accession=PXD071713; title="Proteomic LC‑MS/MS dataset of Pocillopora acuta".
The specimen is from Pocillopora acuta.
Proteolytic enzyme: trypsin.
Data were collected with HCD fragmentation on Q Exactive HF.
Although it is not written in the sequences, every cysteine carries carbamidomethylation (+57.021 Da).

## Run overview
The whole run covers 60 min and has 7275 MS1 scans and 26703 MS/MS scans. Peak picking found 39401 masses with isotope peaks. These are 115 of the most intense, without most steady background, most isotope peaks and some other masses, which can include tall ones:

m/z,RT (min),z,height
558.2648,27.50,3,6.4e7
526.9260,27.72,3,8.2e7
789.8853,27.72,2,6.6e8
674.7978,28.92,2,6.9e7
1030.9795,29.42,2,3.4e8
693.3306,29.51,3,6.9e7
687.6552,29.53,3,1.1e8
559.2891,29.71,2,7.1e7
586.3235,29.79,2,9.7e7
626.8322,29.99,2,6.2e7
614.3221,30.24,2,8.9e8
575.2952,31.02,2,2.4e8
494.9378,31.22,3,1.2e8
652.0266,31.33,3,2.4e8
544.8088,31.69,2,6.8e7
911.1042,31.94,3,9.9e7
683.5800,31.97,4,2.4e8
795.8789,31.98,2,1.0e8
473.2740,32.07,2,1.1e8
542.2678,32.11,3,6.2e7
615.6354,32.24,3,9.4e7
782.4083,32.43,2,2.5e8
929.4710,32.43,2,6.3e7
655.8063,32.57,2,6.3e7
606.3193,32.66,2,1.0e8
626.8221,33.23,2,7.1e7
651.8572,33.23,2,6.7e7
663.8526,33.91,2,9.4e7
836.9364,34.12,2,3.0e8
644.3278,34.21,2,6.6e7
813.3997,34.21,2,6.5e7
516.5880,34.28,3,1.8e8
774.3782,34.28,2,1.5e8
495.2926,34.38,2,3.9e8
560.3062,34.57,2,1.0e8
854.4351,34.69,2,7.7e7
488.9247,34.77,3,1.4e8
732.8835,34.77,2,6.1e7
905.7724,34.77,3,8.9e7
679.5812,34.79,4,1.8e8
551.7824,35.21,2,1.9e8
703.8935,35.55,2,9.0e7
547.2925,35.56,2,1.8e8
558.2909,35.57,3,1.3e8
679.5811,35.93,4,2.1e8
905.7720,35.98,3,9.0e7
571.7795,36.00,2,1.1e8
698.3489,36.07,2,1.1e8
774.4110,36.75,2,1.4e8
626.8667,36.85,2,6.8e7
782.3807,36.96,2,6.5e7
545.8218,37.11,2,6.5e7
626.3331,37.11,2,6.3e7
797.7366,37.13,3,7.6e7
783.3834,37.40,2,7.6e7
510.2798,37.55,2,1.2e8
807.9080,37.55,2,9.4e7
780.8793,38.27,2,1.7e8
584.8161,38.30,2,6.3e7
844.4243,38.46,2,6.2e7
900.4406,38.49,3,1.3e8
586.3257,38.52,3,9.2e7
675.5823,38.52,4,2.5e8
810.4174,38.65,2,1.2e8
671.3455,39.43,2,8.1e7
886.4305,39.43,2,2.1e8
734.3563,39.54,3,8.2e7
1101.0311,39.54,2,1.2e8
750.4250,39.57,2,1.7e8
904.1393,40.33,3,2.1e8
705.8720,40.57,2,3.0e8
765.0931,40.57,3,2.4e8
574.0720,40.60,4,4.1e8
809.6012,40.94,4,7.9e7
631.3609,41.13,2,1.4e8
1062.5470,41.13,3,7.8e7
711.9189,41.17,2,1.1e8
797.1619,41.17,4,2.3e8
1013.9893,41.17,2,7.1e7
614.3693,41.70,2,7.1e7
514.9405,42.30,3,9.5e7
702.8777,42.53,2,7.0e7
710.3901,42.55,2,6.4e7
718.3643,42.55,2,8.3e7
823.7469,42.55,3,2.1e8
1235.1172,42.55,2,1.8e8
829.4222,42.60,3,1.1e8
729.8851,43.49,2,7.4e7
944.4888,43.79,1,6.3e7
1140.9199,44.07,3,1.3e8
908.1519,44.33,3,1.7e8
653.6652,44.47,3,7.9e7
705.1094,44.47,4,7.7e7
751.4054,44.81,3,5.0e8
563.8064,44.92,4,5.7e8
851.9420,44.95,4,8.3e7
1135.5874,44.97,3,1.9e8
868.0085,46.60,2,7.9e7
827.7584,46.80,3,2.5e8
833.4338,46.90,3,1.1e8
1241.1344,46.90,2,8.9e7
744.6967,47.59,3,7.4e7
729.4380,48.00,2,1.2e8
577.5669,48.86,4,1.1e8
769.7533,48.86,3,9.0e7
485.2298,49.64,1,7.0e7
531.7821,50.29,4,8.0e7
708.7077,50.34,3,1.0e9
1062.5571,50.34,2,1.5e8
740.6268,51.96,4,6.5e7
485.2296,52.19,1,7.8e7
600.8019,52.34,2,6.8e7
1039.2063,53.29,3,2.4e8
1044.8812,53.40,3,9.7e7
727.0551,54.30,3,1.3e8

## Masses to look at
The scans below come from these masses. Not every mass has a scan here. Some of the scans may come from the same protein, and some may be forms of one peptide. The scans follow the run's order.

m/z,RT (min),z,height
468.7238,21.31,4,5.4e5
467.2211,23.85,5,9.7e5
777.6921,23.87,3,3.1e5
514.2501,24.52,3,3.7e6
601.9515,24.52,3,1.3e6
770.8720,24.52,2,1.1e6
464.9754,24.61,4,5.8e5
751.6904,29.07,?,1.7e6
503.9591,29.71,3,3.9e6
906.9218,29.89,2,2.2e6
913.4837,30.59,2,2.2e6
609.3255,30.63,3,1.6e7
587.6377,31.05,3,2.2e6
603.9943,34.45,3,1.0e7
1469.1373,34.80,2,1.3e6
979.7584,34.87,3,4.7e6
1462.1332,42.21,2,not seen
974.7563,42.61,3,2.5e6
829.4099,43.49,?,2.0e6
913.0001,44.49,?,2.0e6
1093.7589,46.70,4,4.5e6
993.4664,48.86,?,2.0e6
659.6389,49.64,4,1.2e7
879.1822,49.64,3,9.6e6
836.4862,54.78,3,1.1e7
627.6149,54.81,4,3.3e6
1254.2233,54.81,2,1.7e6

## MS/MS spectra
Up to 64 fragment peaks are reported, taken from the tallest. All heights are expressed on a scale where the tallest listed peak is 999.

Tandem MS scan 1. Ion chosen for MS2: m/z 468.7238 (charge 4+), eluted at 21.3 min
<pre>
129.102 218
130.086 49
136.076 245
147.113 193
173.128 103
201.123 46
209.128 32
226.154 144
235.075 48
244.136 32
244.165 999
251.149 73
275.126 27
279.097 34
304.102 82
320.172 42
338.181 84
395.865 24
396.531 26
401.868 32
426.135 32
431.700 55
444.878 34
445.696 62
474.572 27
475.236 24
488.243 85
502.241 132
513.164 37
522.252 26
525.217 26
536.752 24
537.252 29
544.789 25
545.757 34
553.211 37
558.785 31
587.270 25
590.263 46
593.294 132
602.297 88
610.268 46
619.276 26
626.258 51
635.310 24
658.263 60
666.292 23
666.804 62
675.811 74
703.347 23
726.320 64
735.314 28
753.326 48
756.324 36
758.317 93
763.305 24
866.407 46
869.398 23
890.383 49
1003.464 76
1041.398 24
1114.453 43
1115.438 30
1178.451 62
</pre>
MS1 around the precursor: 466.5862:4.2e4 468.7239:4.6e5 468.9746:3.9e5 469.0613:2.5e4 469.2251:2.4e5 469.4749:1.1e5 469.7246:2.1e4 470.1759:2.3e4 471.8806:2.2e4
Suggested sequence: LSLHHDYHISM(ox)YDPK - 99%
Peak annotations: 147.113 (y1 +K); 244.165 (y2 +P); 522.252 (y4 +YD); 756.324 (y6 +SM(ox)); 869.398 (y7 +I); 201.123 (b2 +LS); 703.347 (b6); 866.407 (b7 +Y); 1003.464 (b8 +H); 502.241 (b8^2+); 558.785 (b9^2+ +I); 602.297 (b10^2+ +S); 401.868 (b10^3+); 675.811 (b11^2+ +M(ox)); 129.102 (y1-18); 130.086 (y1-17); 226.154 (y2-18); 593.294 (b10-18^2+); 666.804 (b11-18^2+); 173.128 (a2); 235.075 (int(SM(ox))); 251.149 (int(LH)); 275.126 (int(HH)); 279.097 (int(DY)); 320.172 (int(SLH-18)); 338.181 (int(SLH)); 426.135 (int(M(ox)YD)); 475.236 (int(SLHH)); 513.164 (int(SM(ox)YD)); 553.211 (int(HHDY)); 136.076 (immonium Y)

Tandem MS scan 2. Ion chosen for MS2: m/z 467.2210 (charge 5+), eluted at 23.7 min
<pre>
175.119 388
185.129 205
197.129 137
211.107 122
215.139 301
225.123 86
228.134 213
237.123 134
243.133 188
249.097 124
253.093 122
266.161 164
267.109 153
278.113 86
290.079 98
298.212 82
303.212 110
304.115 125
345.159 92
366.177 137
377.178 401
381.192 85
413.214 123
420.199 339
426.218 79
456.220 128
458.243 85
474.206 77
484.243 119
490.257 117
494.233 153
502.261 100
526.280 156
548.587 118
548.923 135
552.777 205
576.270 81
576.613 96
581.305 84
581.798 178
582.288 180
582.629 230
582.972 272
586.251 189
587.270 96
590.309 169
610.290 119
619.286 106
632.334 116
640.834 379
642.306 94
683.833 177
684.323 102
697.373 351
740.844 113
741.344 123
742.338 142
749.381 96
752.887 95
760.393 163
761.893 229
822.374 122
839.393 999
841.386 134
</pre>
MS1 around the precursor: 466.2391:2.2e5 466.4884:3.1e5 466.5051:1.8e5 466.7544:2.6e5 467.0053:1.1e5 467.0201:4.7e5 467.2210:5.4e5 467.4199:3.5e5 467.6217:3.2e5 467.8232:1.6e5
Suggested sequence: IALCETYNFDHKPGVCNHR isolated at M+1 - 99%
Peak annotations: 175.119 (y1 +R); 426.218 (y3 +NH); 586.251 (y4 +C); 742.338 (y6 +GV); 839.393 (y7 +P); 420.199 (y7^2+); 484.243 (y8^2+ +K); 552.777 (y9^2+ +H); 610.290 (y10^2+ +D); 456.220 (y11^3+ +F); 740.844 (y12^2+ +N); 494.233 (y12^3+); 822.374 (y13^2+ +Y); 548.587 (y13^3+); 185.129 (b2 +IA); 298.212 (b3 +L); 458.243 (b4 +C); 345.159 (int(ALC)); 548.923 (y13^3+ isotope); 741.344 (y12^2+ isotope)

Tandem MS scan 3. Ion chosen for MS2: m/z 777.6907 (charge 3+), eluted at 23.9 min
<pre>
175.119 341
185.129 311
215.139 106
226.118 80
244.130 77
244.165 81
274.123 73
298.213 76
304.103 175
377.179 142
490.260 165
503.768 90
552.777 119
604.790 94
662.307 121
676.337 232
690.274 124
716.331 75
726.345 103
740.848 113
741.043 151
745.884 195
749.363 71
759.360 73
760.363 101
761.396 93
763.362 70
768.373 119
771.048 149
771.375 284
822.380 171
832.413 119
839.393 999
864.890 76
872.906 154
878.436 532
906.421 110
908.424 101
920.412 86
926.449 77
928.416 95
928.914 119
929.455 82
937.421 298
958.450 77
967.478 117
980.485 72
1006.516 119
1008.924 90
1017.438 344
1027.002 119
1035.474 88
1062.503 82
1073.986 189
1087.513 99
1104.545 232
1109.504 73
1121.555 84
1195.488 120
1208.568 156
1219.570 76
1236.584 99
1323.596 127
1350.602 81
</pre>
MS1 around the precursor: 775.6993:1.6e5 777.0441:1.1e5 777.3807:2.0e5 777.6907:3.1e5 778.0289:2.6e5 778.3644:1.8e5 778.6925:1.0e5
Suggested sequence: IALCETYNFDHKPGVCNHR - 90%
Peak annotations: 175.119 (y1 +R); 839.393 (y7); 967.478 (y8 +K); 1104.545 (y9 +H); 552.777 (y9^2+); 1219.570 (y10 +D); 740.848 (y12^2+ +NF); 822.380 (y13^2+ +Y); 872.906 (y14^2+ +T); 937.421 (y15^2+ +E); 1017.438 (y16^2+ +C); 1073.986 (y17^2+ +L); 1109.504 (y18^2+ +A); 185.129 (b2 +IA); 298.213 (b3 +L); 1087.513 (y9-17); 928.416 (y15-18^2+); 928.914 (y15-17^2+); 1008.924 (y16-17^2+); 274.123 (int(LC))

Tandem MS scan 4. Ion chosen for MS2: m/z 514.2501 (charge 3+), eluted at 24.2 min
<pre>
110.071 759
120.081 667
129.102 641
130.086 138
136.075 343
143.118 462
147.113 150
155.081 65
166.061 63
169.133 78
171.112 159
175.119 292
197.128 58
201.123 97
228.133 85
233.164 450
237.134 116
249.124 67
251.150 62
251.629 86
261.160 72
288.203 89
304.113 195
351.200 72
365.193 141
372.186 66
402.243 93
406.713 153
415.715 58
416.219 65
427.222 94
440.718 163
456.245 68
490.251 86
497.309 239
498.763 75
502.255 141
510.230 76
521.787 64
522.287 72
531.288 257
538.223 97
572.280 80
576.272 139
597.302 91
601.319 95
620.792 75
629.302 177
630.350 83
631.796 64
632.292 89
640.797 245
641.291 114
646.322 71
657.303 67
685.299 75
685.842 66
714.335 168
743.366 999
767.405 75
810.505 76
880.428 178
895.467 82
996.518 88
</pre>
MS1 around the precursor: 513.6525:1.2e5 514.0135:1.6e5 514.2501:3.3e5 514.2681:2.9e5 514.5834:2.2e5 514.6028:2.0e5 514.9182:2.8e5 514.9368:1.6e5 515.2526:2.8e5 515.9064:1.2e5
Suggested sequence: LFEGDVHPDENIR - 99%
Peak annotations: 175.119 (y1 +R); 288.203 (y2 +I); 402.243 (y3 +N); 531.288 (y4 +E); 646.322 (y5 +D); 743.366 (y6 +P); 372.186 (y6^2+); 880.428 (y7 +H); 440.718 (y7^2+); 490.251 (y8^2+ +V); 576.272 (y10^2+ +GD); 640.797 (y11^2+ +E); 714.335 (y12^2+ +F); 261.160 (b2 +LF); 631.796 (y11-18^2+); 632.292 (y11-17^2+); 233.164 (a2); 228.133 (int(NI)); 237.134 (int(VH)); 110.071 (immonium H); 120.081 (immonium F)

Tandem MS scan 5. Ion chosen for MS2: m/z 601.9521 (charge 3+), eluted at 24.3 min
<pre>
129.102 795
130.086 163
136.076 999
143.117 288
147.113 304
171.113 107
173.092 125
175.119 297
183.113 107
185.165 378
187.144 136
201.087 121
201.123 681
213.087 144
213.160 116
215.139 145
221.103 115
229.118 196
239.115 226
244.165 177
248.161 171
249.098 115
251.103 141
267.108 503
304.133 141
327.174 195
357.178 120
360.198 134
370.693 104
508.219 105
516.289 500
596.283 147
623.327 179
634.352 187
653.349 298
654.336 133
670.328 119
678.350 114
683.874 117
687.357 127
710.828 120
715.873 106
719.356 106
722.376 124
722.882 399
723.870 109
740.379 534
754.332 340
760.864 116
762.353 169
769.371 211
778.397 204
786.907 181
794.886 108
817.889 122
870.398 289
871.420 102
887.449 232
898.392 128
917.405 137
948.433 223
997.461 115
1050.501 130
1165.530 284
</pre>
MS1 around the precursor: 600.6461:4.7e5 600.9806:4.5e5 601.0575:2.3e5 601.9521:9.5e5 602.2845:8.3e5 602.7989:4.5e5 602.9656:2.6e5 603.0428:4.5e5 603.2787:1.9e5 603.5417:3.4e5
Suggested sequence: HETASIDYFSHGVANR - 99%
Peak annotations: 175.119 (y1 +R); 360.198 (y3 +AN); 516.289 (y5 +GV); 653.349 (y6 +H); 327.174 (y6^2+); 740.379 (y7 +S); 370.693 (y7^2+); 887.449 (y8 +F); 1050.501 (y9 +Y); 1165.530 (y10 +D); 769.371 (y14^2+); 267.108 (b2 +HE); 754.332 (b7); 917.405 (b8 +Y); 722.376 (y7-18); 760.864 (y14-17^2+); 249.098 (b2-18); 508.219 (b5-18); 239.115 (a2); 596.283 (prec-17^3+); 143.117 (int(VA-28)); 171.113 (int(VA)); 173.092 (int(TA)); 183.113 (int(SI-18)); 201.123 (int(SI)); 229.118 (int(ID)); 136.076 (immonium Y)

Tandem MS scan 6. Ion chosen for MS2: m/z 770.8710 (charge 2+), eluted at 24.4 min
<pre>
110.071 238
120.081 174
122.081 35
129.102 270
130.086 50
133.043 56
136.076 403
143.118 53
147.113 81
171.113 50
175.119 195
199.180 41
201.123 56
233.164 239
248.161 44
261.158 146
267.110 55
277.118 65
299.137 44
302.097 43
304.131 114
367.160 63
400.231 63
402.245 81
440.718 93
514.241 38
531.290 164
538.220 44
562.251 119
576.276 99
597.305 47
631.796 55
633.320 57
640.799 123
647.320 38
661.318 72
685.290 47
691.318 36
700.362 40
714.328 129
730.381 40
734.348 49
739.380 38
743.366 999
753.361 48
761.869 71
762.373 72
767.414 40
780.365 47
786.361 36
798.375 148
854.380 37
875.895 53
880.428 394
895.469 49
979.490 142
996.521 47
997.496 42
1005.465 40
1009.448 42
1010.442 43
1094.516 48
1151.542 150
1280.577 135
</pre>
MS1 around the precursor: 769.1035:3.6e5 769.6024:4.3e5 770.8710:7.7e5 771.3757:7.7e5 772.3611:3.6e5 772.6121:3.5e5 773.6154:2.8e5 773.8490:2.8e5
Same neutral mass as scan 4, at another charge and at about the same time. Recurring here: scan 4's y3, y4, y6, y7, y7^2+, y10^2+, y11^2+ and y12^2+.
Suggested sequence: LFEGDVHPDENIR - 99%
Peak annotations: 175.119 (y1 +R); 402.245 (y3 +NI); 531.290 (y4 +E); 743.366 (y6 +PD); 880.428 (y7 +H); 440.718 (y7^2+); 979.490 (y8 +V); 1094.516 (y9 +D); 1151.542 (y10 +G); 576.276 (y10^2+); 1280.577 (y11 +E); 640.799 (y11^2+); 714.328 (y12^2+ +F); 261.158 (b2 +LF); 562.251 (b5 +EGD); 661.318 (b6 +V); 798.375 (b7 +H); 1010.442 (b9 +PD); 631.796 (y11-18^2+); 780.365 (b7-18); 233.164 (a2); 633.320 (a6); 761.869 (prec-18^2+); 277.118 (int(FE)); 302.097 (int(EGD)); 110.071 (immonium H); 120.081 (immonium F); 762.373 (prec-18^2+ isotope)

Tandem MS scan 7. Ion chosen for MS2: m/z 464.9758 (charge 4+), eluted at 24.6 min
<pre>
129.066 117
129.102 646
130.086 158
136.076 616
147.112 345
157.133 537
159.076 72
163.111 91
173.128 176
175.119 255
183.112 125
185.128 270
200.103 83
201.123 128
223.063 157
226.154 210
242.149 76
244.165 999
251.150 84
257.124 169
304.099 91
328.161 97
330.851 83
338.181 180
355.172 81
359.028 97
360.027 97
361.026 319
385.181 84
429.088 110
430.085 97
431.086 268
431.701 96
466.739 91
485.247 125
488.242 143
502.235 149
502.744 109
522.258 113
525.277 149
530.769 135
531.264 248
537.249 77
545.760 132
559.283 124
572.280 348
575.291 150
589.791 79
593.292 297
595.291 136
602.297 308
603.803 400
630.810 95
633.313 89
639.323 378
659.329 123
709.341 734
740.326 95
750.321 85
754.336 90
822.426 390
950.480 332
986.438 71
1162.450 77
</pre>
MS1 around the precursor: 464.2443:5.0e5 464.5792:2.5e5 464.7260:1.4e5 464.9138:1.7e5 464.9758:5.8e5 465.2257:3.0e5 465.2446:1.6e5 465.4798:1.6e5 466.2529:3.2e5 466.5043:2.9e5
Suggested sequence: LSLHHDYHISMYDPK isolated at M+1 - 99%
Peak annotations: 147.112 (y1 +K); 244.165 (y2 +P); 522.258 (y4 +YD); 740.326 (y6 +SM); 385.181 (y9^3+ +YHI); 201.123 (b2 +LS); 502.235 (b8^2+); 602.297 (b10^2+ +IS); 129.102 (y1-18); 130.086 (y1-17); 226.154 (y2-18); 183.112 (b2-18); 593.292 (b10-18^2+); 173.128 (a2); 338.181 (int(SLH)); 136.076 (immonium Y)

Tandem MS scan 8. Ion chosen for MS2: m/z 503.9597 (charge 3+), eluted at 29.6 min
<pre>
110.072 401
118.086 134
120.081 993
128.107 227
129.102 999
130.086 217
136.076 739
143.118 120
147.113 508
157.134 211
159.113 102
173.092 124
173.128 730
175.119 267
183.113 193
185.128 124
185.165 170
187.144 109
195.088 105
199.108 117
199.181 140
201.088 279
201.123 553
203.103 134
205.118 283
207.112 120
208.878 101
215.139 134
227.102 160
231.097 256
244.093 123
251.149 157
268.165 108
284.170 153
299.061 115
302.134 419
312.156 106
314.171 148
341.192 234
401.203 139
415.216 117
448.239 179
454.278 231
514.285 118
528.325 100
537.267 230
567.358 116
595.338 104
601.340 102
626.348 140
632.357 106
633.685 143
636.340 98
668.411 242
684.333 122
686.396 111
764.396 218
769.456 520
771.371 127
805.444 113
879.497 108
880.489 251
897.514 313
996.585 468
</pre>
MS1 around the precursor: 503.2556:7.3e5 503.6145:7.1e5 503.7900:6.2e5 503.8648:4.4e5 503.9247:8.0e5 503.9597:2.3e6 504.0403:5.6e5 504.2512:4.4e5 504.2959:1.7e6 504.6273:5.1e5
Suggested sequence: VTEAIVQTTILGHK - 50% / VTEAIVQTTLLGHK - 50%
The I/L forms fit the peaks equally well.
Peak annotations (top candidate): 147.113 (y1 +K); 284.170 (y2 +H); 341.192 (y3 +G); 454.278 (y4 +L); 567.358 (y5 +I); 668.411 (y6 +T); 769.456 (y7 +T); 897.514 (y8 +Q); 996.585 (y9 +V); 201.123 (b2 +VT); 401.203 (b4 +EA); 514.285 (b5 +I); 129.102 (y1-18); 130.086 (y1-17); 879.497 (y8-18); 880.489 (y8-17); 183.113 (b2-18); 312.156 (b3-18); 595.338 (b6-18); 173.128 (a2); 302.134 (int(TEA)); 314.171 (int(EAI)); 415.216 (int(TEAI)); 110.072 (immonium H)

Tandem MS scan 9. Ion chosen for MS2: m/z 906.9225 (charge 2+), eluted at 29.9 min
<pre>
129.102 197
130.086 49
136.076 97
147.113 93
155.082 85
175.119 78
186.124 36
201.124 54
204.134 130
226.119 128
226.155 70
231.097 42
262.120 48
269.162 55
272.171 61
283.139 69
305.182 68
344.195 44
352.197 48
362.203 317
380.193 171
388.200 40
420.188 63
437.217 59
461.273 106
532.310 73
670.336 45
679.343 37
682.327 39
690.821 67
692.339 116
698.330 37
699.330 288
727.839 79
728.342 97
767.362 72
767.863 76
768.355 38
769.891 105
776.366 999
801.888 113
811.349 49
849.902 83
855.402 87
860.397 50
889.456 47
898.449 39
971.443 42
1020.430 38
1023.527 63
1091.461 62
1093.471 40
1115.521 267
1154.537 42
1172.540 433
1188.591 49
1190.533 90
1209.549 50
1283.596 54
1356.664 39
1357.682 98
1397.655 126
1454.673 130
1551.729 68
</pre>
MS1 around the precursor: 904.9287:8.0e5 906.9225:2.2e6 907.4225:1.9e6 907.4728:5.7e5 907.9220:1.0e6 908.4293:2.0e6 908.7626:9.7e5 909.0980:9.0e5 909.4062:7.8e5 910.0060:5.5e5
Suggested sequence: GGFPGPQGPYYCAVGTGK - 99%
Peak annotations: 147.113 (y1 +K); 204.134 (y2 +G); 305.182 (y3 +T); 362.203 (y4 +G); 461.273 (y5 +V); 532.310 (y6 +A); 692.339 (y7 +C); 855.402 (y8 +Y); 1115.521 (y10 +PY); 1172.540 (y11 +G); 1397.655 (y13 +PQ); 699.330 (y13^2+); 1454.673 (y14 +G); 727.839 (y14^2+); 1551.729 (y15 +P); 776.366 (y15^2+); 849.902 (y16^2+ +F); 262.120 (b3 +GGF); 698.330 (b8); 129.102 (y1-18); 130.086 (y1-17); 186.124 (y2-18); 344.195 (y4-18); 1154.537 (y11-18); 690.821 (y13-17^2+); 767.362 (y15-18^2+); 670.336 (a8); 155.082 (int(PG)); 226.119 (int(PQ)); 283.139 (int(GPQ)); 380.193 (int(PGPQ)); 437.217 (int(PGPQG)); 136.076 (immonium Y); 728.342 (y14^2+ isotope); 767.863 (y15-18^2+ isotope)

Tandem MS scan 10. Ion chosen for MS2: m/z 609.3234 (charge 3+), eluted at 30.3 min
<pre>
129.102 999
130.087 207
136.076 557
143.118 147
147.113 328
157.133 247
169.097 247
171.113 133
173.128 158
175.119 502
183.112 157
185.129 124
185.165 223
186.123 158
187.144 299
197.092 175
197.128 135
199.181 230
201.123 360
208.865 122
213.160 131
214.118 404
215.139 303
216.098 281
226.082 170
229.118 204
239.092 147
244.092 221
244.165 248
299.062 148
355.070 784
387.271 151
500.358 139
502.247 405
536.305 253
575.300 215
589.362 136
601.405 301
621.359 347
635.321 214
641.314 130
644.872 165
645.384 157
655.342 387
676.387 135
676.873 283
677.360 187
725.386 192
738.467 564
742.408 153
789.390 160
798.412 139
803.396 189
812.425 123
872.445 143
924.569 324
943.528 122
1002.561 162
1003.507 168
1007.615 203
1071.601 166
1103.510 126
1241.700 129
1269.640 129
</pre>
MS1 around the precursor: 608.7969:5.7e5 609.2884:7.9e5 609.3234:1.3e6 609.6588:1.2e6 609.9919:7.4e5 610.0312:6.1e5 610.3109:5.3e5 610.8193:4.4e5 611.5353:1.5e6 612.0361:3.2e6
Suggested sequence: VNENQGLM(ox)SVHTLLVR - 99%
Peak annotations: 175.119 (y1 +R); 387.271 (y3 +LV); 500.358 (y4 +L); 601.405 (y5 +T); 738.467 (y6 +H); 924.569 (y8 +SV); 1071.601 (y9 +M(ox)); 536.305 (y9^2+); 1241.700 (y11 +GL); 621.359 (y11^2+); 742.408 (y13^2+ +NQ); 214.118 (b2 +VN); 589.362 (y11-64^2+); 676.387 (y12-18^2+); 676.873 (y12-17^2+); 798.412 (y14-17^2+); 197.092 (b2-17); 186.123 (a2)

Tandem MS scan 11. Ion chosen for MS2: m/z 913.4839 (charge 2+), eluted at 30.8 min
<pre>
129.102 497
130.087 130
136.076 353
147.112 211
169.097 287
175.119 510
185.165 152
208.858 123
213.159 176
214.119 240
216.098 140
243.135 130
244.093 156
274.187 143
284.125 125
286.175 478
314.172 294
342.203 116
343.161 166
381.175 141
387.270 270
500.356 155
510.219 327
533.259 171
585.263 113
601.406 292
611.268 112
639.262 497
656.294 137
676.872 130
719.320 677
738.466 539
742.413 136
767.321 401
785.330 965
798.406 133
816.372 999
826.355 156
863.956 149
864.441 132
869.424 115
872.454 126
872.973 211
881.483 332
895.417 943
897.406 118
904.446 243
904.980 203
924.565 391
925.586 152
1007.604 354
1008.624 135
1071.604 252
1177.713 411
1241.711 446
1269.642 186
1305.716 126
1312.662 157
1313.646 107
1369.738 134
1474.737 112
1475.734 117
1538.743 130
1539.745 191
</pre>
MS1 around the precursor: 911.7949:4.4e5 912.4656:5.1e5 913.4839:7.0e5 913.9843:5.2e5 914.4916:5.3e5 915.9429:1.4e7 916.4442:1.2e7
Same neutral mass as scan 10, in a different charge state. Recurring here: scan 10's y3, y4, y5, y6, y8, y9, y11 and y13^2+.
Suggested sequence: VNENQGLM(ox)SVHTLLVR - 99%
Peak annotations: 175.119 (y1 +R); 274.187 (y2 +V); 387.270 (y3 +L); 500.356 (y4 +L); 601.406 (y5 +T); 738.466 (y6 +H); 924.565 (y8 +SV); 1071.604 (y9 +M(ox)); 1241.711 (y11 +GL); 1369.738 (y12 +Q); 742.413 (y13^2+ +N); 863.956 (y15^2+ +NE); 214.119 (b2 +VN); 343.161 (b3 +E); 585.263 (b5 +NQ); 1007.604 (y9-64); 1177.713 (y11-64); 676.872 (y12-17^2+); 798.406 (y14-17^2+); 881.483 (prec-64^2+); 904.980 (prec-17^2+)

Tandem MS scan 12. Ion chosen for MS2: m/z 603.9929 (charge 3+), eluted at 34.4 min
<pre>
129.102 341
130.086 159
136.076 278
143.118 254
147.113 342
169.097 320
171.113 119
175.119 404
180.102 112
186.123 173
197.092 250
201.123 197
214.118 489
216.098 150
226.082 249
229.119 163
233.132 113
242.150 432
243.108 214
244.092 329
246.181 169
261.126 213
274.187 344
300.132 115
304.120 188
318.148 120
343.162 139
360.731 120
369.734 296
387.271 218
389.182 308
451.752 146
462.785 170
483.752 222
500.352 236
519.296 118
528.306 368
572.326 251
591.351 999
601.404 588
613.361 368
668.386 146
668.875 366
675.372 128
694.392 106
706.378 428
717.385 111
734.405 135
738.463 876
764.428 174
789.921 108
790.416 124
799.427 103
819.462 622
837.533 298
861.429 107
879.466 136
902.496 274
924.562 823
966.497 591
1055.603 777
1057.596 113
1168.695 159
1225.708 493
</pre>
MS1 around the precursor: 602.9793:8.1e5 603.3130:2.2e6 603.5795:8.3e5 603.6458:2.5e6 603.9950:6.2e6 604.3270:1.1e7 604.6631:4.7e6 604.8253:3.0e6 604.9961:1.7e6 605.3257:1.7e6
Relative to scan 10, this peptide measures about 15.99 Da lighter. Recurring here: scan 10's b2, y1, y3, y4, y5, y6 and y8. Moved by the same mass, divided by the ion's charge: that scan's y9 to 1055.603, y9^2+ to 528.306, y11 to 1225.708, y11^2+ to 613.361, y13^2+ to 734.405.
Suggested sequence: VNENQGLMSVHTLLVR - 99%
Peak annotations: 175.119 (y1 +R); 274.187 (y2 +V); 387.271 (y3 +L); 500.352 (y4 +L); 601.404 (y5 +T); 738.463 (y6 +H); 369.734 (y6^2+); 837.533 (y7 +V); 924.562 (y8 +S); 462.785 (y8^2+); 1055.603 (y9 +M); 528.306 (y9^2+); 1168.695 (y10 +L); 1225.708 (y11 +G); 613.361 (y11^2+); 734.405 (y13^2+ +NQ); 214.118 (b2 +VN); 343.162 (b3 +E); 360.731 (y6-18^2+); 519.296 (y9-18^2+); 668.386 (y12-18^2+); 668.875 (y12-17^2+); 789.921 (y14-18^2+); 790.416 (y14-17^2+); 197.092 (b2-17); 186.123 (a2); 143.118 (int(GL-28)); 171.113 (int(GL)); 216.098 (int(NE-28)); 226.082 (int(NE-18)); 243.108 (int(NQ)); 244.092 (int(NE)); 300.132 (int(NQG)); 318.148 (int(MSV)); 389.182 (int(GLMS))

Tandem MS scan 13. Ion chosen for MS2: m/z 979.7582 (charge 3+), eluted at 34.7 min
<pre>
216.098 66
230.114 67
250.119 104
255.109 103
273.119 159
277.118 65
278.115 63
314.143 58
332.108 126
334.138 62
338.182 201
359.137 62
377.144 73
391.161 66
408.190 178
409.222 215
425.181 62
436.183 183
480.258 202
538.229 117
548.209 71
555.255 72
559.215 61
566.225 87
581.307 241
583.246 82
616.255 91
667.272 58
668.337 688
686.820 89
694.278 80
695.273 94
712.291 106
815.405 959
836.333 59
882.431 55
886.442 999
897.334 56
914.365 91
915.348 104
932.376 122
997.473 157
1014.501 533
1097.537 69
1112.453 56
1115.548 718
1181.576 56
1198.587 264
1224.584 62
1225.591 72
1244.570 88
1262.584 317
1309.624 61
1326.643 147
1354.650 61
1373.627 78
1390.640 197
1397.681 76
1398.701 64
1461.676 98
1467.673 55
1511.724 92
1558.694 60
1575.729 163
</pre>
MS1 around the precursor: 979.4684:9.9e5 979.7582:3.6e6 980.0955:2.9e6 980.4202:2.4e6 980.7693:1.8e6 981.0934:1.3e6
Suggested sequence: GTNYFEGYSEDVNAQM(ox)TQAFSTAAYR - 99%
Peak annotations: 338.182 (y2 +YR); 409.222 (y3 +A); 480.258 (y4 +A); 581.307 (y5 +T); 668.337 (y6 +S); 815.405 (y7 +F); 886.442 (y8 +A); 1014.501 (y9 +Q); 1115.548 (y10 +T); 1262.584 (y11 +M(ox)); 1390.640 (y12 +Q); 1461.676 (y13 +A); 1575.729 (y14 +N); 273.119 (b3 +GTN); 436.183 (b4 +Y); 583.246 (b5 +F); 712.291 (b6 +E); 932.376 (b8 +GY); 997.473 (y9-17); 1097.537 (y10-18); 1198.587 (y11-64); 1244.570 (y11-18); 1326.643 (y12-64); 1373.627 (y12-17); 686.820 (y12-18^2+); 1397.681 (y13-64); 1511.724 (y14-64); 1558.694 (y14-17); 255.109 (b3-18); 566.225 (b5-17); 694.278 (b6-18); 695.273 (b6-17); 914.365 (b8-18); 915.348 (b8-17); 408.190 (a4); 555.255 (a5); 216.098 (int(TN)); 230.114 (int(TQ)); 250.119 (int(NY-28)); 277.118 (int(FE)); 278.115 (int(NY)); 314.143 (int(NAQ)); 332.108 (int(SED)); 334.138 (int(FEG)); 425.181 (int(NYF))

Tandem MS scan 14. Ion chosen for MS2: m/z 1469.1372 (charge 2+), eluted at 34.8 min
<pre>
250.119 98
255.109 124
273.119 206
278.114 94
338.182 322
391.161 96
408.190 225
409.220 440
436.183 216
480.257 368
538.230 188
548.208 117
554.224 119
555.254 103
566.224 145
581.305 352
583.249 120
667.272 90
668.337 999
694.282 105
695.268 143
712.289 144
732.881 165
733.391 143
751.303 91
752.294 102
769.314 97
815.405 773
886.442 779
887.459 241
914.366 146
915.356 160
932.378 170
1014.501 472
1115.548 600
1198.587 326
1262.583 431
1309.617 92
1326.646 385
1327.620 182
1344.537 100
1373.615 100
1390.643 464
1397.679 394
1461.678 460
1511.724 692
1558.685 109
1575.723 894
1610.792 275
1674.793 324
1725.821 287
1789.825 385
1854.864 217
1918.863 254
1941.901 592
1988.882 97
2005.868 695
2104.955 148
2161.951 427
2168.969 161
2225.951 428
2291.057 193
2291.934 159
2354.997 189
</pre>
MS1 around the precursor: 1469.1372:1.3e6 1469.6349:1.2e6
The same neutral mass as scan 13, at another charge and at about the same time. Recurring here: scan 13's y7, y8, y9, y10, y11, y12, y13 and y14.
Suggested sequence: GTNYFEGYSEDVNAQM(ox)TQAFSTAAYR - 99%
Peak annotations: 338.182 (y2 +YR); 409.220 (y3 +A); 480.257 (y4 +A); 581.305 (y5 +T); 668.337 (y6 +S); 815.405 (y7 +F); 886.442 (y8 +A); 1014.501 (y9 +Q); 1115.548 (y10 +T); 1262.583 (y11 +M(ox)); 1390.643 (y12 +Q); 1461.678 (y13 +A); 1575.723 (y14 +N); 1674.793 (y15 +V); 1789.825 (y16 +D); 1918.863 (y17 +E); 2168.969 (y19 +YS); 273.119 (b3 +GTN); 436.183 (b4 +Y); 583.249 (b5 +F); 712.289 (b6 +E); 769.314 (b7 +G); 932.378 (b8 +Y); 1198.587 (y11-64); 1326.646 (y12-64); 1373.615 (y12-17); 1397.679 (y13-64); 1511.724 (y14-64); 1558.685 (y14-17); 1610.792 (y15-64); 1725.821 (y16-64); 1854.864 (y17-64); 1941.901 (y18-64); 1988.882 (y18-17); 2104.955 (y19-64); 255.109 (b3-18); 566.224 (b5-17); 694.282 (b6-18); 695.268 (b6-17); 751.303 (b7-18); 752.294 (b7-17); 914.366 (b8-18); 915.356 (b8-17); 1344.537 (b12-18); 408.190 (a4); 555.254 (a5); 250.119 (int(NY-28)); 278.114 (int(NY)); 554.224 (int(NYFE))

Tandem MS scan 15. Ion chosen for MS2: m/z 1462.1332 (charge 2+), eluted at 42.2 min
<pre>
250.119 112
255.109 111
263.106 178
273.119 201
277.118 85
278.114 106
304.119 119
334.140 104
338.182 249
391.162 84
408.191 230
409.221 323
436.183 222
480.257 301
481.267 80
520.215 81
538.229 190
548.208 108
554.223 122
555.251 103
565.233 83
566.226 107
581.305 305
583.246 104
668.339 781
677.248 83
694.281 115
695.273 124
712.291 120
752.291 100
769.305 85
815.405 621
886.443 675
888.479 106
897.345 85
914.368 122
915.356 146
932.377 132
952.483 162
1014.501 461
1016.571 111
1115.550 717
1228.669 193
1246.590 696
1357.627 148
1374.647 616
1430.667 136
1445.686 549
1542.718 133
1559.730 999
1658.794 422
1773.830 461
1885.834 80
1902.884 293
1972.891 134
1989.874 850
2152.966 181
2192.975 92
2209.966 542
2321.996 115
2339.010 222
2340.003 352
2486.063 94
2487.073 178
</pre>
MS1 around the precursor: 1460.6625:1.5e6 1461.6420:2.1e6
Suggested sequence: GTNYFEGYSEDVNAQMTQAFSTAAYR isolated at M+2 - 99%
Peak annotations: 338.182 (y2 +YR); 409.221 (y3 +A); 480.257 (y4 +A); 581.305 (y5 +T); 668.339 (y6 +S); 815.405 (y7 +F); 886.443 (y8 +A); 1014.501 (y9 +Q); 1115.550 (y10 +T); 1246.590 (y11 +M); 1374.647 (y12 +Q); 1445.686 (y13 +A); 1559.730 (y14 +N); 1658.794 (y15 +V); 1773.830 (y16 +D); 1902.884 (y17 +E); 1989.874 (y18 +S); 2152.966 (y19 +Y); 2209.966 (y20 +G); 2339.010 (y21 +E); 273.119 (b3 +GTN); 436.183 (b4 +Y); 583.246 (b5 +F); 712.291 (b6 +E); 932.377 (b8 +GY); 1357.627 (y12-17); 1542.718 (y14-17); 1885.834 (y17-17); 1972.891 (y18-17); 2192.975 (y20-17); 2321.996 (y21-17); 255.109 (b3-18); 566.226 (b5-17); 694.281 (b6-18); 695.273 (b6-17); 752.291 (b7-17); 914.368 (b8-18); 915.356 (b8-17); 408.191 (a4); 250.119 (int(NY-28)); 277.118 (int(FE)); 278.114 (int(NY)); 334.140 (int(FEG)); 554.223 (int(NYFE)); 2340.003 (y21 isotope)

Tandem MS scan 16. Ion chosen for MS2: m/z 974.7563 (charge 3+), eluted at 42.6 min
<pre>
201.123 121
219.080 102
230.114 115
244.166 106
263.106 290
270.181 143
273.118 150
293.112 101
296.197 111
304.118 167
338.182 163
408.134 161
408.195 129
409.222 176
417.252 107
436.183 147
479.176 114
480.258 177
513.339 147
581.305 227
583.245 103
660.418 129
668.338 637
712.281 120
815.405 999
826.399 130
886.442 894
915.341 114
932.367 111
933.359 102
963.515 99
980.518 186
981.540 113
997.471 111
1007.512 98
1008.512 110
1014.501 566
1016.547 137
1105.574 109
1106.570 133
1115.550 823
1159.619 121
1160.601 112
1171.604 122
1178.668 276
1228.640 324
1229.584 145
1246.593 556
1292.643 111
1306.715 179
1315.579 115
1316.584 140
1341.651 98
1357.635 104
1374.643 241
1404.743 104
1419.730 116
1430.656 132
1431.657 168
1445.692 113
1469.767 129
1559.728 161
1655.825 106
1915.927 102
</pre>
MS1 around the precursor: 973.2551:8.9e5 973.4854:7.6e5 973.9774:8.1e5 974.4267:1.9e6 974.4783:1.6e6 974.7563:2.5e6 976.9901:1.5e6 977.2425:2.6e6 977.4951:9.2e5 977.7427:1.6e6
Suggested sequence: GTNYFEGYSEDVNAQMTQAFSTAAYR isolated at M+1 - 85% / GTNYFEGYSEDVN(deam)AQMTQAFSTAAYR - 10%
The extra dalton could be deamidation or an isotope peak.
Peak annotations (top candidate): 338.182 (y2 +YR); 409.222 (y3 +A); 480.258 (y4 +A); 581.305 (y5 +T); 668.338 (y6 +S); 815.405 (y7 +F); 886.442 (y8 +A); 1014.501 (y9 +Q); 1115.550 (y10 +T); 1246.593 (y11 +M); 1374.643 (y12 +Q); 1445.692 (y13 +A); 1559.728 (y14 +N); 273.118 (b3 +GTN); 436.183 (b4 +Y); 583.245 (b5 +F); 712.281 (b6 +E); 932.367 (b8 +GY); 997.471 (y9-17); 1229.584 (y11-17); 1357.635 (y12-17); 1316.584 (y23-17^2+); 915.341 (b8-17); 230.114 (int(TQ))

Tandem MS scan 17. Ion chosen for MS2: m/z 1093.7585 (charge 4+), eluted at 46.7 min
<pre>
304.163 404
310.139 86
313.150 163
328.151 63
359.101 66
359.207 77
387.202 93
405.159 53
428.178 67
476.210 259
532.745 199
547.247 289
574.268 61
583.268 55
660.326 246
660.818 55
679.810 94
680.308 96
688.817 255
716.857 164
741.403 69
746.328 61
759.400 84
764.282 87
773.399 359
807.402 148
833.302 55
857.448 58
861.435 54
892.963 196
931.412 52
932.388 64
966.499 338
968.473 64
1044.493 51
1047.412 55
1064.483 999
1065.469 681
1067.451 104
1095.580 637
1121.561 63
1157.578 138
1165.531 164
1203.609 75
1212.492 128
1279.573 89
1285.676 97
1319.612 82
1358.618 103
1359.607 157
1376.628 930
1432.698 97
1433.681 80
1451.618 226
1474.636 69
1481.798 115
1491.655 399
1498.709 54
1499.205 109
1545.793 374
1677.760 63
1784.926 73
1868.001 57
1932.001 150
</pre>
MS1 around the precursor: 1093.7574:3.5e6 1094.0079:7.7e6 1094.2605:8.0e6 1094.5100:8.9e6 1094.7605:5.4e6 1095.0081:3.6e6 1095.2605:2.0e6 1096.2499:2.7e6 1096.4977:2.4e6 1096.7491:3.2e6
Suggested sequence: IM(ox)KPPHGCPLGDLLPAAFPETFCESVDPNTPCFLAGDER - 99%
Peak annotations: 304.163 (y2 +ER); 476.210 (y4 +GD); 547.247 (y5 +A); 660.326 (y6 +L); 807.402 (y7 +F); 1064.483 (y9 +PC); 532.745 (y9^2+); 1165.531 (y10 +T); 583.268 (y10^2+); 1279.573 (y11 +N); 1376.628 (y12 +P); 688.817 (y12^2+); 1491.655 (y13 +D); 746.328 (y13^2+); 1677.760 (y15 +SV); 313.150 (b8^3+); 1319.612 (b12); 1432.698 (b13 +L); 716.857 (b13^2+); 1545.793 (b14 +L); 773.399 (b14^2+); 857.448 (b16^2+ +PA); 1784.926 (b17 +A); 892.963 (b17^2+); 1932.001 (b18 +F); 966.499 (b18^2+); 1203.609 (b22^2+); 1498.709 (b27^2+); 574.268 (y10-18^2+); 1358.618 (y12-18); 1359.607 (y12-17); 679.810 (y12-18^2+); 680.308 (y12-17^2+); 1474.636 (y13-17); 759.400 (b7-18); 1481.798 (b14-64); 1868.001 (b18-64); 1121.561 (b21-17^2+); 310.139 (int(PET-18)); 328.151 (int(PET)); 387.202 (int(PAAF)); 405.159 (int(PCF)); 428.178 (int(DPNT)); 1499.205 (b27^2+ isotope)

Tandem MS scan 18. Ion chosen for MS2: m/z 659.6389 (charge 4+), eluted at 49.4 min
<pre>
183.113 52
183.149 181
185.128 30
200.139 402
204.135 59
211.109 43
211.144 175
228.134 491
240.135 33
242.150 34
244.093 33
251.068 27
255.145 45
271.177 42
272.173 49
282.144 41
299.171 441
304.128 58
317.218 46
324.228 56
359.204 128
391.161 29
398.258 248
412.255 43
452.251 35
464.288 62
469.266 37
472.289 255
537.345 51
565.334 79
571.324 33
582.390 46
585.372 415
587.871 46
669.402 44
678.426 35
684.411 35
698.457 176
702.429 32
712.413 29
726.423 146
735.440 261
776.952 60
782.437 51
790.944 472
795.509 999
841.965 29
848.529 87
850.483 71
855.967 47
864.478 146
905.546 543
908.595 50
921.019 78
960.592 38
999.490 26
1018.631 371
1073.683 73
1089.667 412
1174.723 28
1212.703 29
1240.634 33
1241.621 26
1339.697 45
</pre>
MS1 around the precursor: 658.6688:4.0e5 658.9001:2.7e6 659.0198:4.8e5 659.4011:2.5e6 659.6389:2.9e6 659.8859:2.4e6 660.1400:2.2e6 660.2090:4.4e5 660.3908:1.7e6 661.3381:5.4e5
Suggested sequence: KIVGAILQHITYNEFLPLILSPR - 99%
Peak annotations: 272.173 (y2 +PR); 359.204 (y3 +S); 472.289 (y4 +L); 585.372 (y5 +I); 698.457 (y6 +L); 795.509 (y7 +P); 398.258 (y7^2+); 908.595 (y8 +L); 960.592 (b9); 1073.683 (b10 +I); 537.345 (b10^2+); 1174.723 (b11 +T); 587.871 (b11^2+); 669.402 (b12^2+ +Y); 726.423 (b13^2+ +N); 790.944 (b14^2+ +E); 864.478 (b15^2+ +F); 921.019 (b16^2+ +L); 255.145 (y2-17); 228.134 (y4-17^2+); 324.228 (b3-17); 782.437 (b14-17^2+); 855.967 (b15-17^2+); 183.149 (int(LP-28)); 185.128 (int(AI)); 211.144 (int(LP)); 242.150 (int(LQ)); 244.093 (int(NE)); 391.161 (int(NEF))
Another precursor seems to contribute: NLALGLGLTFLGK, 2+, precursor 658.90. Ions: 204.135 (y2); 299.171 (b3); 317.218 (y3); 412.255 (b4); 464.288 (y4); 565.334 (y5); 735.440 (y7); 848.529 (y8); 905.546 (y9); 1018.631 (y10); 1089.667 (y11)

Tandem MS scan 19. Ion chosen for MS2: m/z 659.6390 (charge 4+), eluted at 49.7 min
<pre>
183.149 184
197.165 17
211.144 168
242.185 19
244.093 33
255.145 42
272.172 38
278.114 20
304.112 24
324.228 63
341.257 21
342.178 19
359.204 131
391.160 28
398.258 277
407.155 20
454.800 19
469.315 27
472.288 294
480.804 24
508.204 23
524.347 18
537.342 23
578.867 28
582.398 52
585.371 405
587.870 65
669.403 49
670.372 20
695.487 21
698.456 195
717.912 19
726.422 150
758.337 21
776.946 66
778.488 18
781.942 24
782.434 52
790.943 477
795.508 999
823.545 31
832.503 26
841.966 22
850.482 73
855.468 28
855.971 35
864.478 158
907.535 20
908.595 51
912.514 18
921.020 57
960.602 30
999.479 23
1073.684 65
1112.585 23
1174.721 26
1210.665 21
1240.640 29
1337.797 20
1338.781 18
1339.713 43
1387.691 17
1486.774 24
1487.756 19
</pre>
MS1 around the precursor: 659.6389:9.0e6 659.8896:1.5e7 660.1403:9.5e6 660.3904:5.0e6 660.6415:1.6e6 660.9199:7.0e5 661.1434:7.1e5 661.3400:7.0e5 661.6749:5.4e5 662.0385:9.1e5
The same precursor as scan 18 and at about the same time. Shared peaks include that scan's y2, y3, y4, y5, y6, y7, y7^2+ and y8.
Suggested sequence: KIVGAILQHITYNEFLPLILSPR - 99%
Peak annotations: 272.172 (y2 +PR); 359.204 (y3 +S); 472.288 (y4 +L); 585.371 (y5 +I); 698.456 (y6 +L); 795.508 (y7 +P); 398.258 (y7^2+); 908.595 (y8 +L); 454.800 (y8^2+); 242.185 (b2 +KI); 341.257 (b3 +V); 469.315 (b5 +GA); 582.398 (b6 +I); 695.487 (b7 +L); 823.545 (b8 +Q); 960.602 (b9 +H); 480.804 (b9^2+); 1073.684 (b10 +I); 537.342 (b10^2+); 1174.721 (b11 +T); 587.870 (b11^2+); 1337.797 (b12 +Y); 669.403 (b12^2+); 726.422 (b13^2+ +N); 790.943 (b14^2+ +E); 864.478 (b15^2+ +F); 921.020 (b16^2+ +L); 255.145 (y2-17); 342.178 (y3-17); 778.488 (y7-17); 324.228 (b3-17); 578.867 (b11-18^2+); 717.912 (b13-17^2+); 782.434 (b14-17^2+); 855.468 (b15-18^2+); 855.971 (b15-17^2+); 912.514 (b16-17^2+); 183.149 (int(LP-28)); 211.144 (int(LP)); 244.093 (int(NE)); 278.114 (int(YN)); 391.160 (int(NEF)); 407.155 (int(YNE)); 508.204 (int(TYNE)); 524.347 (int(PLILS))

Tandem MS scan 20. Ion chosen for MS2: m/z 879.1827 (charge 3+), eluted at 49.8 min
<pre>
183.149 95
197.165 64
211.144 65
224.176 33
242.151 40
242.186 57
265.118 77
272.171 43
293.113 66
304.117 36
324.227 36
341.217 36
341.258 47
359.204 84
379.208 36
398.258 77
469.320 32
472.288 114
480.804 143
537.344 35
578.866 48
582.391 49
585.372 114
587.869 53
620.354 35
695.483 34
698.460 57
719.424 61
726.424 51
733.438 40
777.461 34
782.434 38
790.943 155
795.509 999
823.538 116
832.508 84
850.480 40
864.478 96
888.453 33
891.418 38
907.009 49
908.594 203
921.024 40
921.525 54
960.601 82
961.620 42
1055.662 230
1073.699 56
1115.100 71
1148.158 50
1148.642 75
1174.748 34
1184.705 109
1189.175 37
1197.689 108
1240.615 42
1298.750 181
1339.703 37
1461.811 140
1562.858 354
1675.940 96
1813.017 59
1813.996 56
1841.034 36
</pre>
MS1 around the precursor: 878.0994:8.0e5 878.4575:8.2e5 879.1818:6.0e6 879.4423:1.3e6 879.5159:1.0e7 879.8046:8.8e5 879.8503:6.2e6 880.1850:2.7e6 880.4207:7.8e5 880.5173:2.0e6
The same neutral mass as scan 18, at another charge and at about the same time. Shared peaks include scan 18's y2, y3, y4, y5, y6, y7, y7^2+ and y8.
Suggested sequence: KIVGAILQHITYNEFLPLILSPR - 99%
Peak annotations: 272.171 (y2 +PR); 359.204 (y3 +S); 472.288 (y4 +L); 585.372 (y5 +I); 698.460 (y6 +L); 795.509 (y7 +P); 398.258 (y7^2+); 908.594 (y8 +L); 1055.662 (y9 +F); 1184.705 (y10 +E); 1298.750 (y11 +N); 1461.811 (y12 +Y); 1562.858 (y13 +T); 1675.940 (y14 +I); 1813.017 (y15 +H); 907.009 (y15^2+); 1148.158 (y20^2+); 1197.689 (y21^2+ +V); 242.186 (b2 +KI); 341.258 (b3 +V); 695.483 (b7); 823.538 (b8 +Q); 960.601 (b9 +H); 480.804 (b9^2+); 537.344 (b10^2+ +I); 587.869 (b11^2+ +T); 726.424 (b13^2+ +YN); 790.943 (b14^2+ +E); 864.478 (b15^2+ +F); 1841.034 (b16 +L); 921.024 (b16^2+); 341.217 (y6-17^2+); 1189.175 (y21-17^2+); 224.176 (b2-18); 324.227 (b3-17); 578.866 (b11-18^2+); 782.434 (b14-17^2+); 183.149 (int(LP-28)); 211.144 (int(LP)); 242.151 (int(LQ)); 265.118 (int(TY)); 379.208 (int(LQH)); 921.525 (b16^2+ isotope)

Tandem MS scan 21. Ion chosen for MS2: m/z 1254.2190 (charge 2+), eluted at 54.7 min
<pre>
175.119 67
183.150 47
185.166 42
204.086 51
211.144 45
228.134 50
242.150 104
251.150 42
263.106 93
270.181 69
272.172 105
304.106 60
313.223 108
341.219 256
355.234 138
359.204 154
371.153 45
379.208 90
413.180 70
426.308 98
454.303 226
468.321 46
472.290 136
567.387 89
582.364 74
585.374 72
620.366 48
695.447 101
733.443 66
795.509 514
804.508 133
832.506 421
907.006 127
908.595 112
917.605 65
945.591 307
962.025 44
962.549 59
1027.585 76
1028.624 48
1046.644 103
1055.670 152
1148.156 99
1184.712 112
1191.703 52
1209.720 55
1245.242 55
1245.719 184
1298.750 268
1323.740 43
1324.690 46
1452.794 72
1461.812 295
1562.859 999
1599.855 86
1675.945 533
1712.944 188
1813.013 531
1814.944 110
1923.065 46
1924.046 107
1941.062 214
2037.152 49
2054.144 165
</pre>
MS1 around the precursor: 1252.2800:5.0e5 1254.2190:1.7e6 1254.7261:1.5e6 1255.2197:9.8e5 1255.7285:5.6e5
Relative to scan 20, this peptide measures about 128.10 Da lighter. The peaks in common include scan 20's y10, y11, y12, y13, y14, y15, y15^2+ and y20^2+. Moved by the same mass: scan 20's b7 to 567.387 (b6 here), b8 to 695.447 (b7 here), b9 to 832.506 (b8 here), b16 to 1712.944 (b15 here).
Suggested sequence: IVGAILQHITYNEFLPLILSPR - 99%
Peak annotations: 175.119 (y1 +R); 272.172 (y2 +P); 359.204 (y3 +S); 472.290 (y4 +L); 585.374 (y5 +I); 795.509 (y7 +PL); 908.595 (y8 +L); 1055.670 (y9 +F); 1184.712 (y10 +E); 1298.750 (y11 +N); 1461.812 (y12 +Y); 1562.859 (y13 +T); 1675.945 (y14 +I); 1813.013 (y15 +H); 907.006 (y15^2+); 1941.062 (y16 +Q); 2054.144 (y17 +L); 1027.585 (y17^2+); 1148.156 (y20^2+ +GAI); 270.181 (b3 +IVG); 341.219 (b4 +A); 454.303 (b5 +I); 567.387 (b6 +L); 695.447 (b7 +Q); 832.506 (b8 +H); 945.591 (b9 +I); 1046.644 (b10 +T); 1323.740 (b12 +YN); 1452.794 (b13 +E); 1599.855 (b14 +F); 1712.944 (b15 +L); 1923.065 (b17 +PL); 1924.046 (y16-17); 1028.624 (b10-18); 185.166 (a2); 313.223 (a4); 426.308 (a5); 804.508 (a8); 1245.719 (prec-17^2+); 183.150 (int(LP-28)); 211.144 (int(LP)); 228.134 (int(VGA)); 242.150 (int(LQ)); 251.150 (int(HI)); 355.234 (int(ILQ)); 379.208 (int(LQH))

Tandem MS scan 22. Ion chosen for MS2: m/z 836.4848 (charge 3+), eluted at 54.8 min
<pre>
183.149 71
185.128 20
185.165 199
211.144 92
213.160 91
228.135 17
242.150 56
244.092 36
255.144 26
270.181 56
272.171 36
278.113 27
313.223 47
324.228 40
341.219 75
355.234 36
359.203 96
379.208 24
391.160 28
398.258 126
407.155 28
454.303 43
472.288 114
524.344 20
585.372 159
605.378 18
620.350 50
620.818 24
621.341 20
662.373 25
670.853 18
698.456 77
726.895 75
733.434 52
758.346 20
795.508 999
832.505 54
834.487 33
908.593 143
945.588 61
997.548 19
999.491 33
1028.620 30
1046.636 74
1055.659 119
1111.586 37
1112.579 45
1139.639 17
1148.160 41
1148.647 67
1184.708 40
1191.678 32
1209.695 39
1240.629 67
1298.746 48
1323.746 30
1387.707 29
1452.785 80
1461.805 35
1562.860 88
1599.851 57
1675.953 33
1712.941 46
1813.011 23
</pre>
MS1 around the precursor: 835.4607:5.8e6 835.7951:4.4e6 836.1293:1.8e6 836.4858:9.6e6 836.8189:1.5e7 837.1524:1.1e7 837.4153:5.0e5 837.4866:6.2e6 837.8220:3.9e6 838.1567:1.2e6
Same neutral mass as scan 21, in a different charge state and at about the same time. The peaks in common include that scan's y8, y9, y10, y11, y12, y13, y14 and y15.
Suggested sequence: IVGAILQHITYNEFLPLILSPR - 99%
Peak annotations: 272.171 (y2 +PR); 359.203 (y3 +S); 472.288 (y4 +L); 585.372 (y5 +I); 698.456 (y6 +L); 795.508 (y7 +P); 398.258 (y7^2+); 908.593 (y8 +L); 1055.659 (y9 +F); 1184.708 (y10 +E); 1298.746 (y11 +N); 1461.805 (y12 +Y); 1562.860 (y13 +T); 1675.953 (y14 +I); 1813.011 (y15 +H); 213.160 (b2 +IV); 270.181 (b3 +G); 341.219 (b4 +A); 454.303 (b5 +I); 832.505 (b8 +LQH); 945.588 (b9 +I); 1046.636 (b10 +T); 1209.695 (b11 +Y); 1323.746 (b12 +N); 662.373 (b12^2+); 1452.785 (b13 +E); 726.895 (b13^2+); 1599.851 (b14 +F); 1712.941 (b15 +L); 255.144 (y2-17); 228.135 (y4-17^2+); 1139.639 (y20-17^2+); 1028.620 (b10-18); 1191.678 (b11-18); 185.165 (a2); 313.223 (a4); 183.149 (int(LP-28)); 185.128 (int(AI)); 211.144 (int(LP)); 242.150 (int(LQ)); 244.092 (int(NE)); 278.113 (int(YN)); 324.228 (int(LPL)); 355.234 (int(ILQ)); 379.208 (int(LQH)); 391.160 (int(NEF)); 407.155 (int(YNE)); 524.344 (int(PLILS))

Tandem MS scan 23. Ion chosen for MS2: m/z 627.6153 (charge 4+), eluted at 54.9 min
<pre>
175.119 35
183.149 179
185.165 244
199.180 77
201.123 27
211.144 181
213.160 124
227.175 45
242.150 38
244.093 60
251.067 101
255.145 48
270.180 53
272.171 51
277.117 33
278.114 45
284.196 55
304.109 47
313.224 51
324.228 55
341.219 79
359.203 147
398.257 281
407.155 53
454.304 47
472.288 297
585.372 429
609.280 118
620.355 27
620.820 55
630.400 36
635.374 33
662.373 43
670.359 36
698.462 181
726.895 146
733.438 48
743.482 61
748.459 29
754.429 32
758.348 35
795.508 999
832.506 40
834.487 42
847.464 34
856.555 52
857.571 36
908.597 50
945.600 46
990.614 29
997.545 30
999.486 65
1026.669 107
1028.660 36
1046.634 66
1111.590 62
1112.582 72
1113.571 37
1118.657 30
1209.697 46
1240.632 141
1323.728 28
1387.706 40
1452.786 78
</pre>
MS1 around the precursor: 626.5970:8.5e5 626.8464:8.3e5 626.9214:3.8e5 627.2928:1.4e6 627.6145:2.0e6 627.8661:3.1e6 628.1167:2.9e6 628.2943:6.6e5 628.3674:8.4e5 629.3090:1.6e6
Same neutral mass as scan 22, in a different charge state and at about the same time. The peaks in common include scan 22's y2, y3, y4, y5, y6, y7, y7^2+ and y8.
Suggested sequence: IVGAILQHITYNEFLPLILSPR - 99%
Peak annotations: 175.119 (y1 +R); 272.171 (y2 +P); 359.203 (y3 +S); 472.288 (y4 +L); 585.372 (y5 +I); 698.462 (y6 +L); 795.508 (y7 +P); 398.257 (y7^2+); 908.597 (y8 +L); 213.160 (b2 +IV); 270.180 (b3 +G); 341.219 (b4 +A); 454.304 (b5 +I); 832.506 (b8 +LQH); 1046.634 (b10 +IT); 1209.697 (b11 +Y); 1323.728 (b12 +N); 662.373 (b12^2+); 1452.786 (b13 +E); 726.895 (b13^2+); 255.145 (y2-17); 185.165 (a2); 313.224 (a4); 183.149 (int(LP-28)); 199.180 (int(IL-28)); 201.123 (int(LS)); 211.144 (int(LP)); 227.175 (int(IL)); 242.150 (int(LQ)); 244.093 (int(NE)); 277.117 (int(EF)); 278.114 (int(YN)); 324.228 (int(LPL)); 407.155 (int(YNE))

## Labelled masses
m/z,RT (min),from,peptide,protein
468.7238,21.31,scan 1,LSLHHDYHISM(ox)YDPK,Glutamine synthetase (A0A3G7GJU7)
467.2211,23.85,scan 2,IALCETYNFDHKPGVCNHR isolated at M+1,Glutamine synthetase (A0A3G7GJU7)
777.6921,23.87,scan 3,IALCETYNFDHKPGVCNHR,Glutamine synthetase (A0A3G7GJU7)
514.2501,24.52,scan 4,LFEGDVHPDENIR,Peroxidase (A0AAU9WDK4)
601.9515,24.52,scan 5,HETASIDYFSHGVANR,Glutamine synthetase (A0A3G7GJU7)
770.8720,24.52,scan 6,LFEGDVHPDENIR,Peroxidase (A0AAU9WDK4)
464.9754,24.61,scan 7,LSLHHDYHISMYDPK isolated at M+1,Glutamine synthetase (A0A3G7GJU7)
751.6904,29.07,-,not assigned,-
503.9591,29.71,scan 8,VTEAIVQTTILGHK (I or L uncertain),Glutamine synthetase (A0A3G7GJU7)
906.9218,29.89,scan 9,GGFPGPQGPYYCAVGTGK,Glutamine synthetase (A0A3G7GJU7)
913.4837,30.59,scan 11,VNENQGLM(ox)SVHTLLVR,Peroxidase (A0AAU9WDK4)
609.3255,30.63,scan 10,VNENQGLM(ox)SVHTLLVR,Peroxidase (A0AAU9WDK4)
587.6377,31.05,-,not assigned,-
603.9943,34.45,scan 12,VNENQGLMSVHTLLVR,Peroxidase (A0AAU9WDK4)
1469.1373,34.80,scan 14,GTNYFEGYSEDVNAQM(ox)TQAFSTAAYR,Peroxidase (A0AAU9WDK4)
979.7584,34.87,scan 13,GTNYFEGYSEDVNAQM(ox)TQAFSTAAYR,Peroxidase (A0AAU9WDK4)
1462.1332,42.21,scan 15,GTNYFEGYSEDVNAQMTQAFSTAAYR isolated at M+2,Peroxidase (A0AAU9WDK4)
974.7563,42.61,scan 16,GTNYFEGYSEDVNAQMTQAFSTAAYR isolated at M+1,Peroxidase (A0AAU9WDK4)
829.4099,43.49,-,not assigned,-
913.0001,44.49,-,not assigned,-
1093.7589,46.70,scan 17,IM(ox)KPPHGCPLGDLLPAAFPETFCESVDPNTPCFLAGDER,Peroxidase (A0AAU9WDK4)
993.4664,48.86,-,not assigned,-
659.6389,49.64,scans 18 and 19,KIVGAILQHITYNEFLPLILSPR,Peroxidase (A0AAU9WDK4)
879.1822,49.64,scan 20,KIVGAILQHITYNEFLPLILSPR,Peroxidase (A0AAU9WDK4)
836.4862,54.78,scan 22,IVGAILQHITYNEFLPLILSPR,Peroxidase (A0AAU9WDK4)
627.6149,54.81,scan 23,IVGAILQHITYNEFLPLILSPR,Peroxidase (A0AAU9WDK4)
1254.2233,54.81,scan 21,IVGAILQHITYNEFLPLILSPR,Peroxidase (A0AAU9WDK4)

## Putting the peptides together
- Scans 1, 2, 3, 5, 7, 8 and 9: 5 peptides of Glutamine synthetase (A0A3G7GJU7, Pocillopora damicornis). These scans cover residues 90-108, 148-165, 273-287, 300-315 and 347-360 of its 362 residues.
- Scans 4, 6, 10, 11, 12, 13, 14, 15, 16, 17, 18, 19, 20, 21, 22 and 23: 6 peptides of Peroxidase (PMEA_00003783, A0AAU9WDK4, Pocillopora meandrina). These scans cover residues 173-185, 371-425, 451-473 and 485-510 of its 801 residues.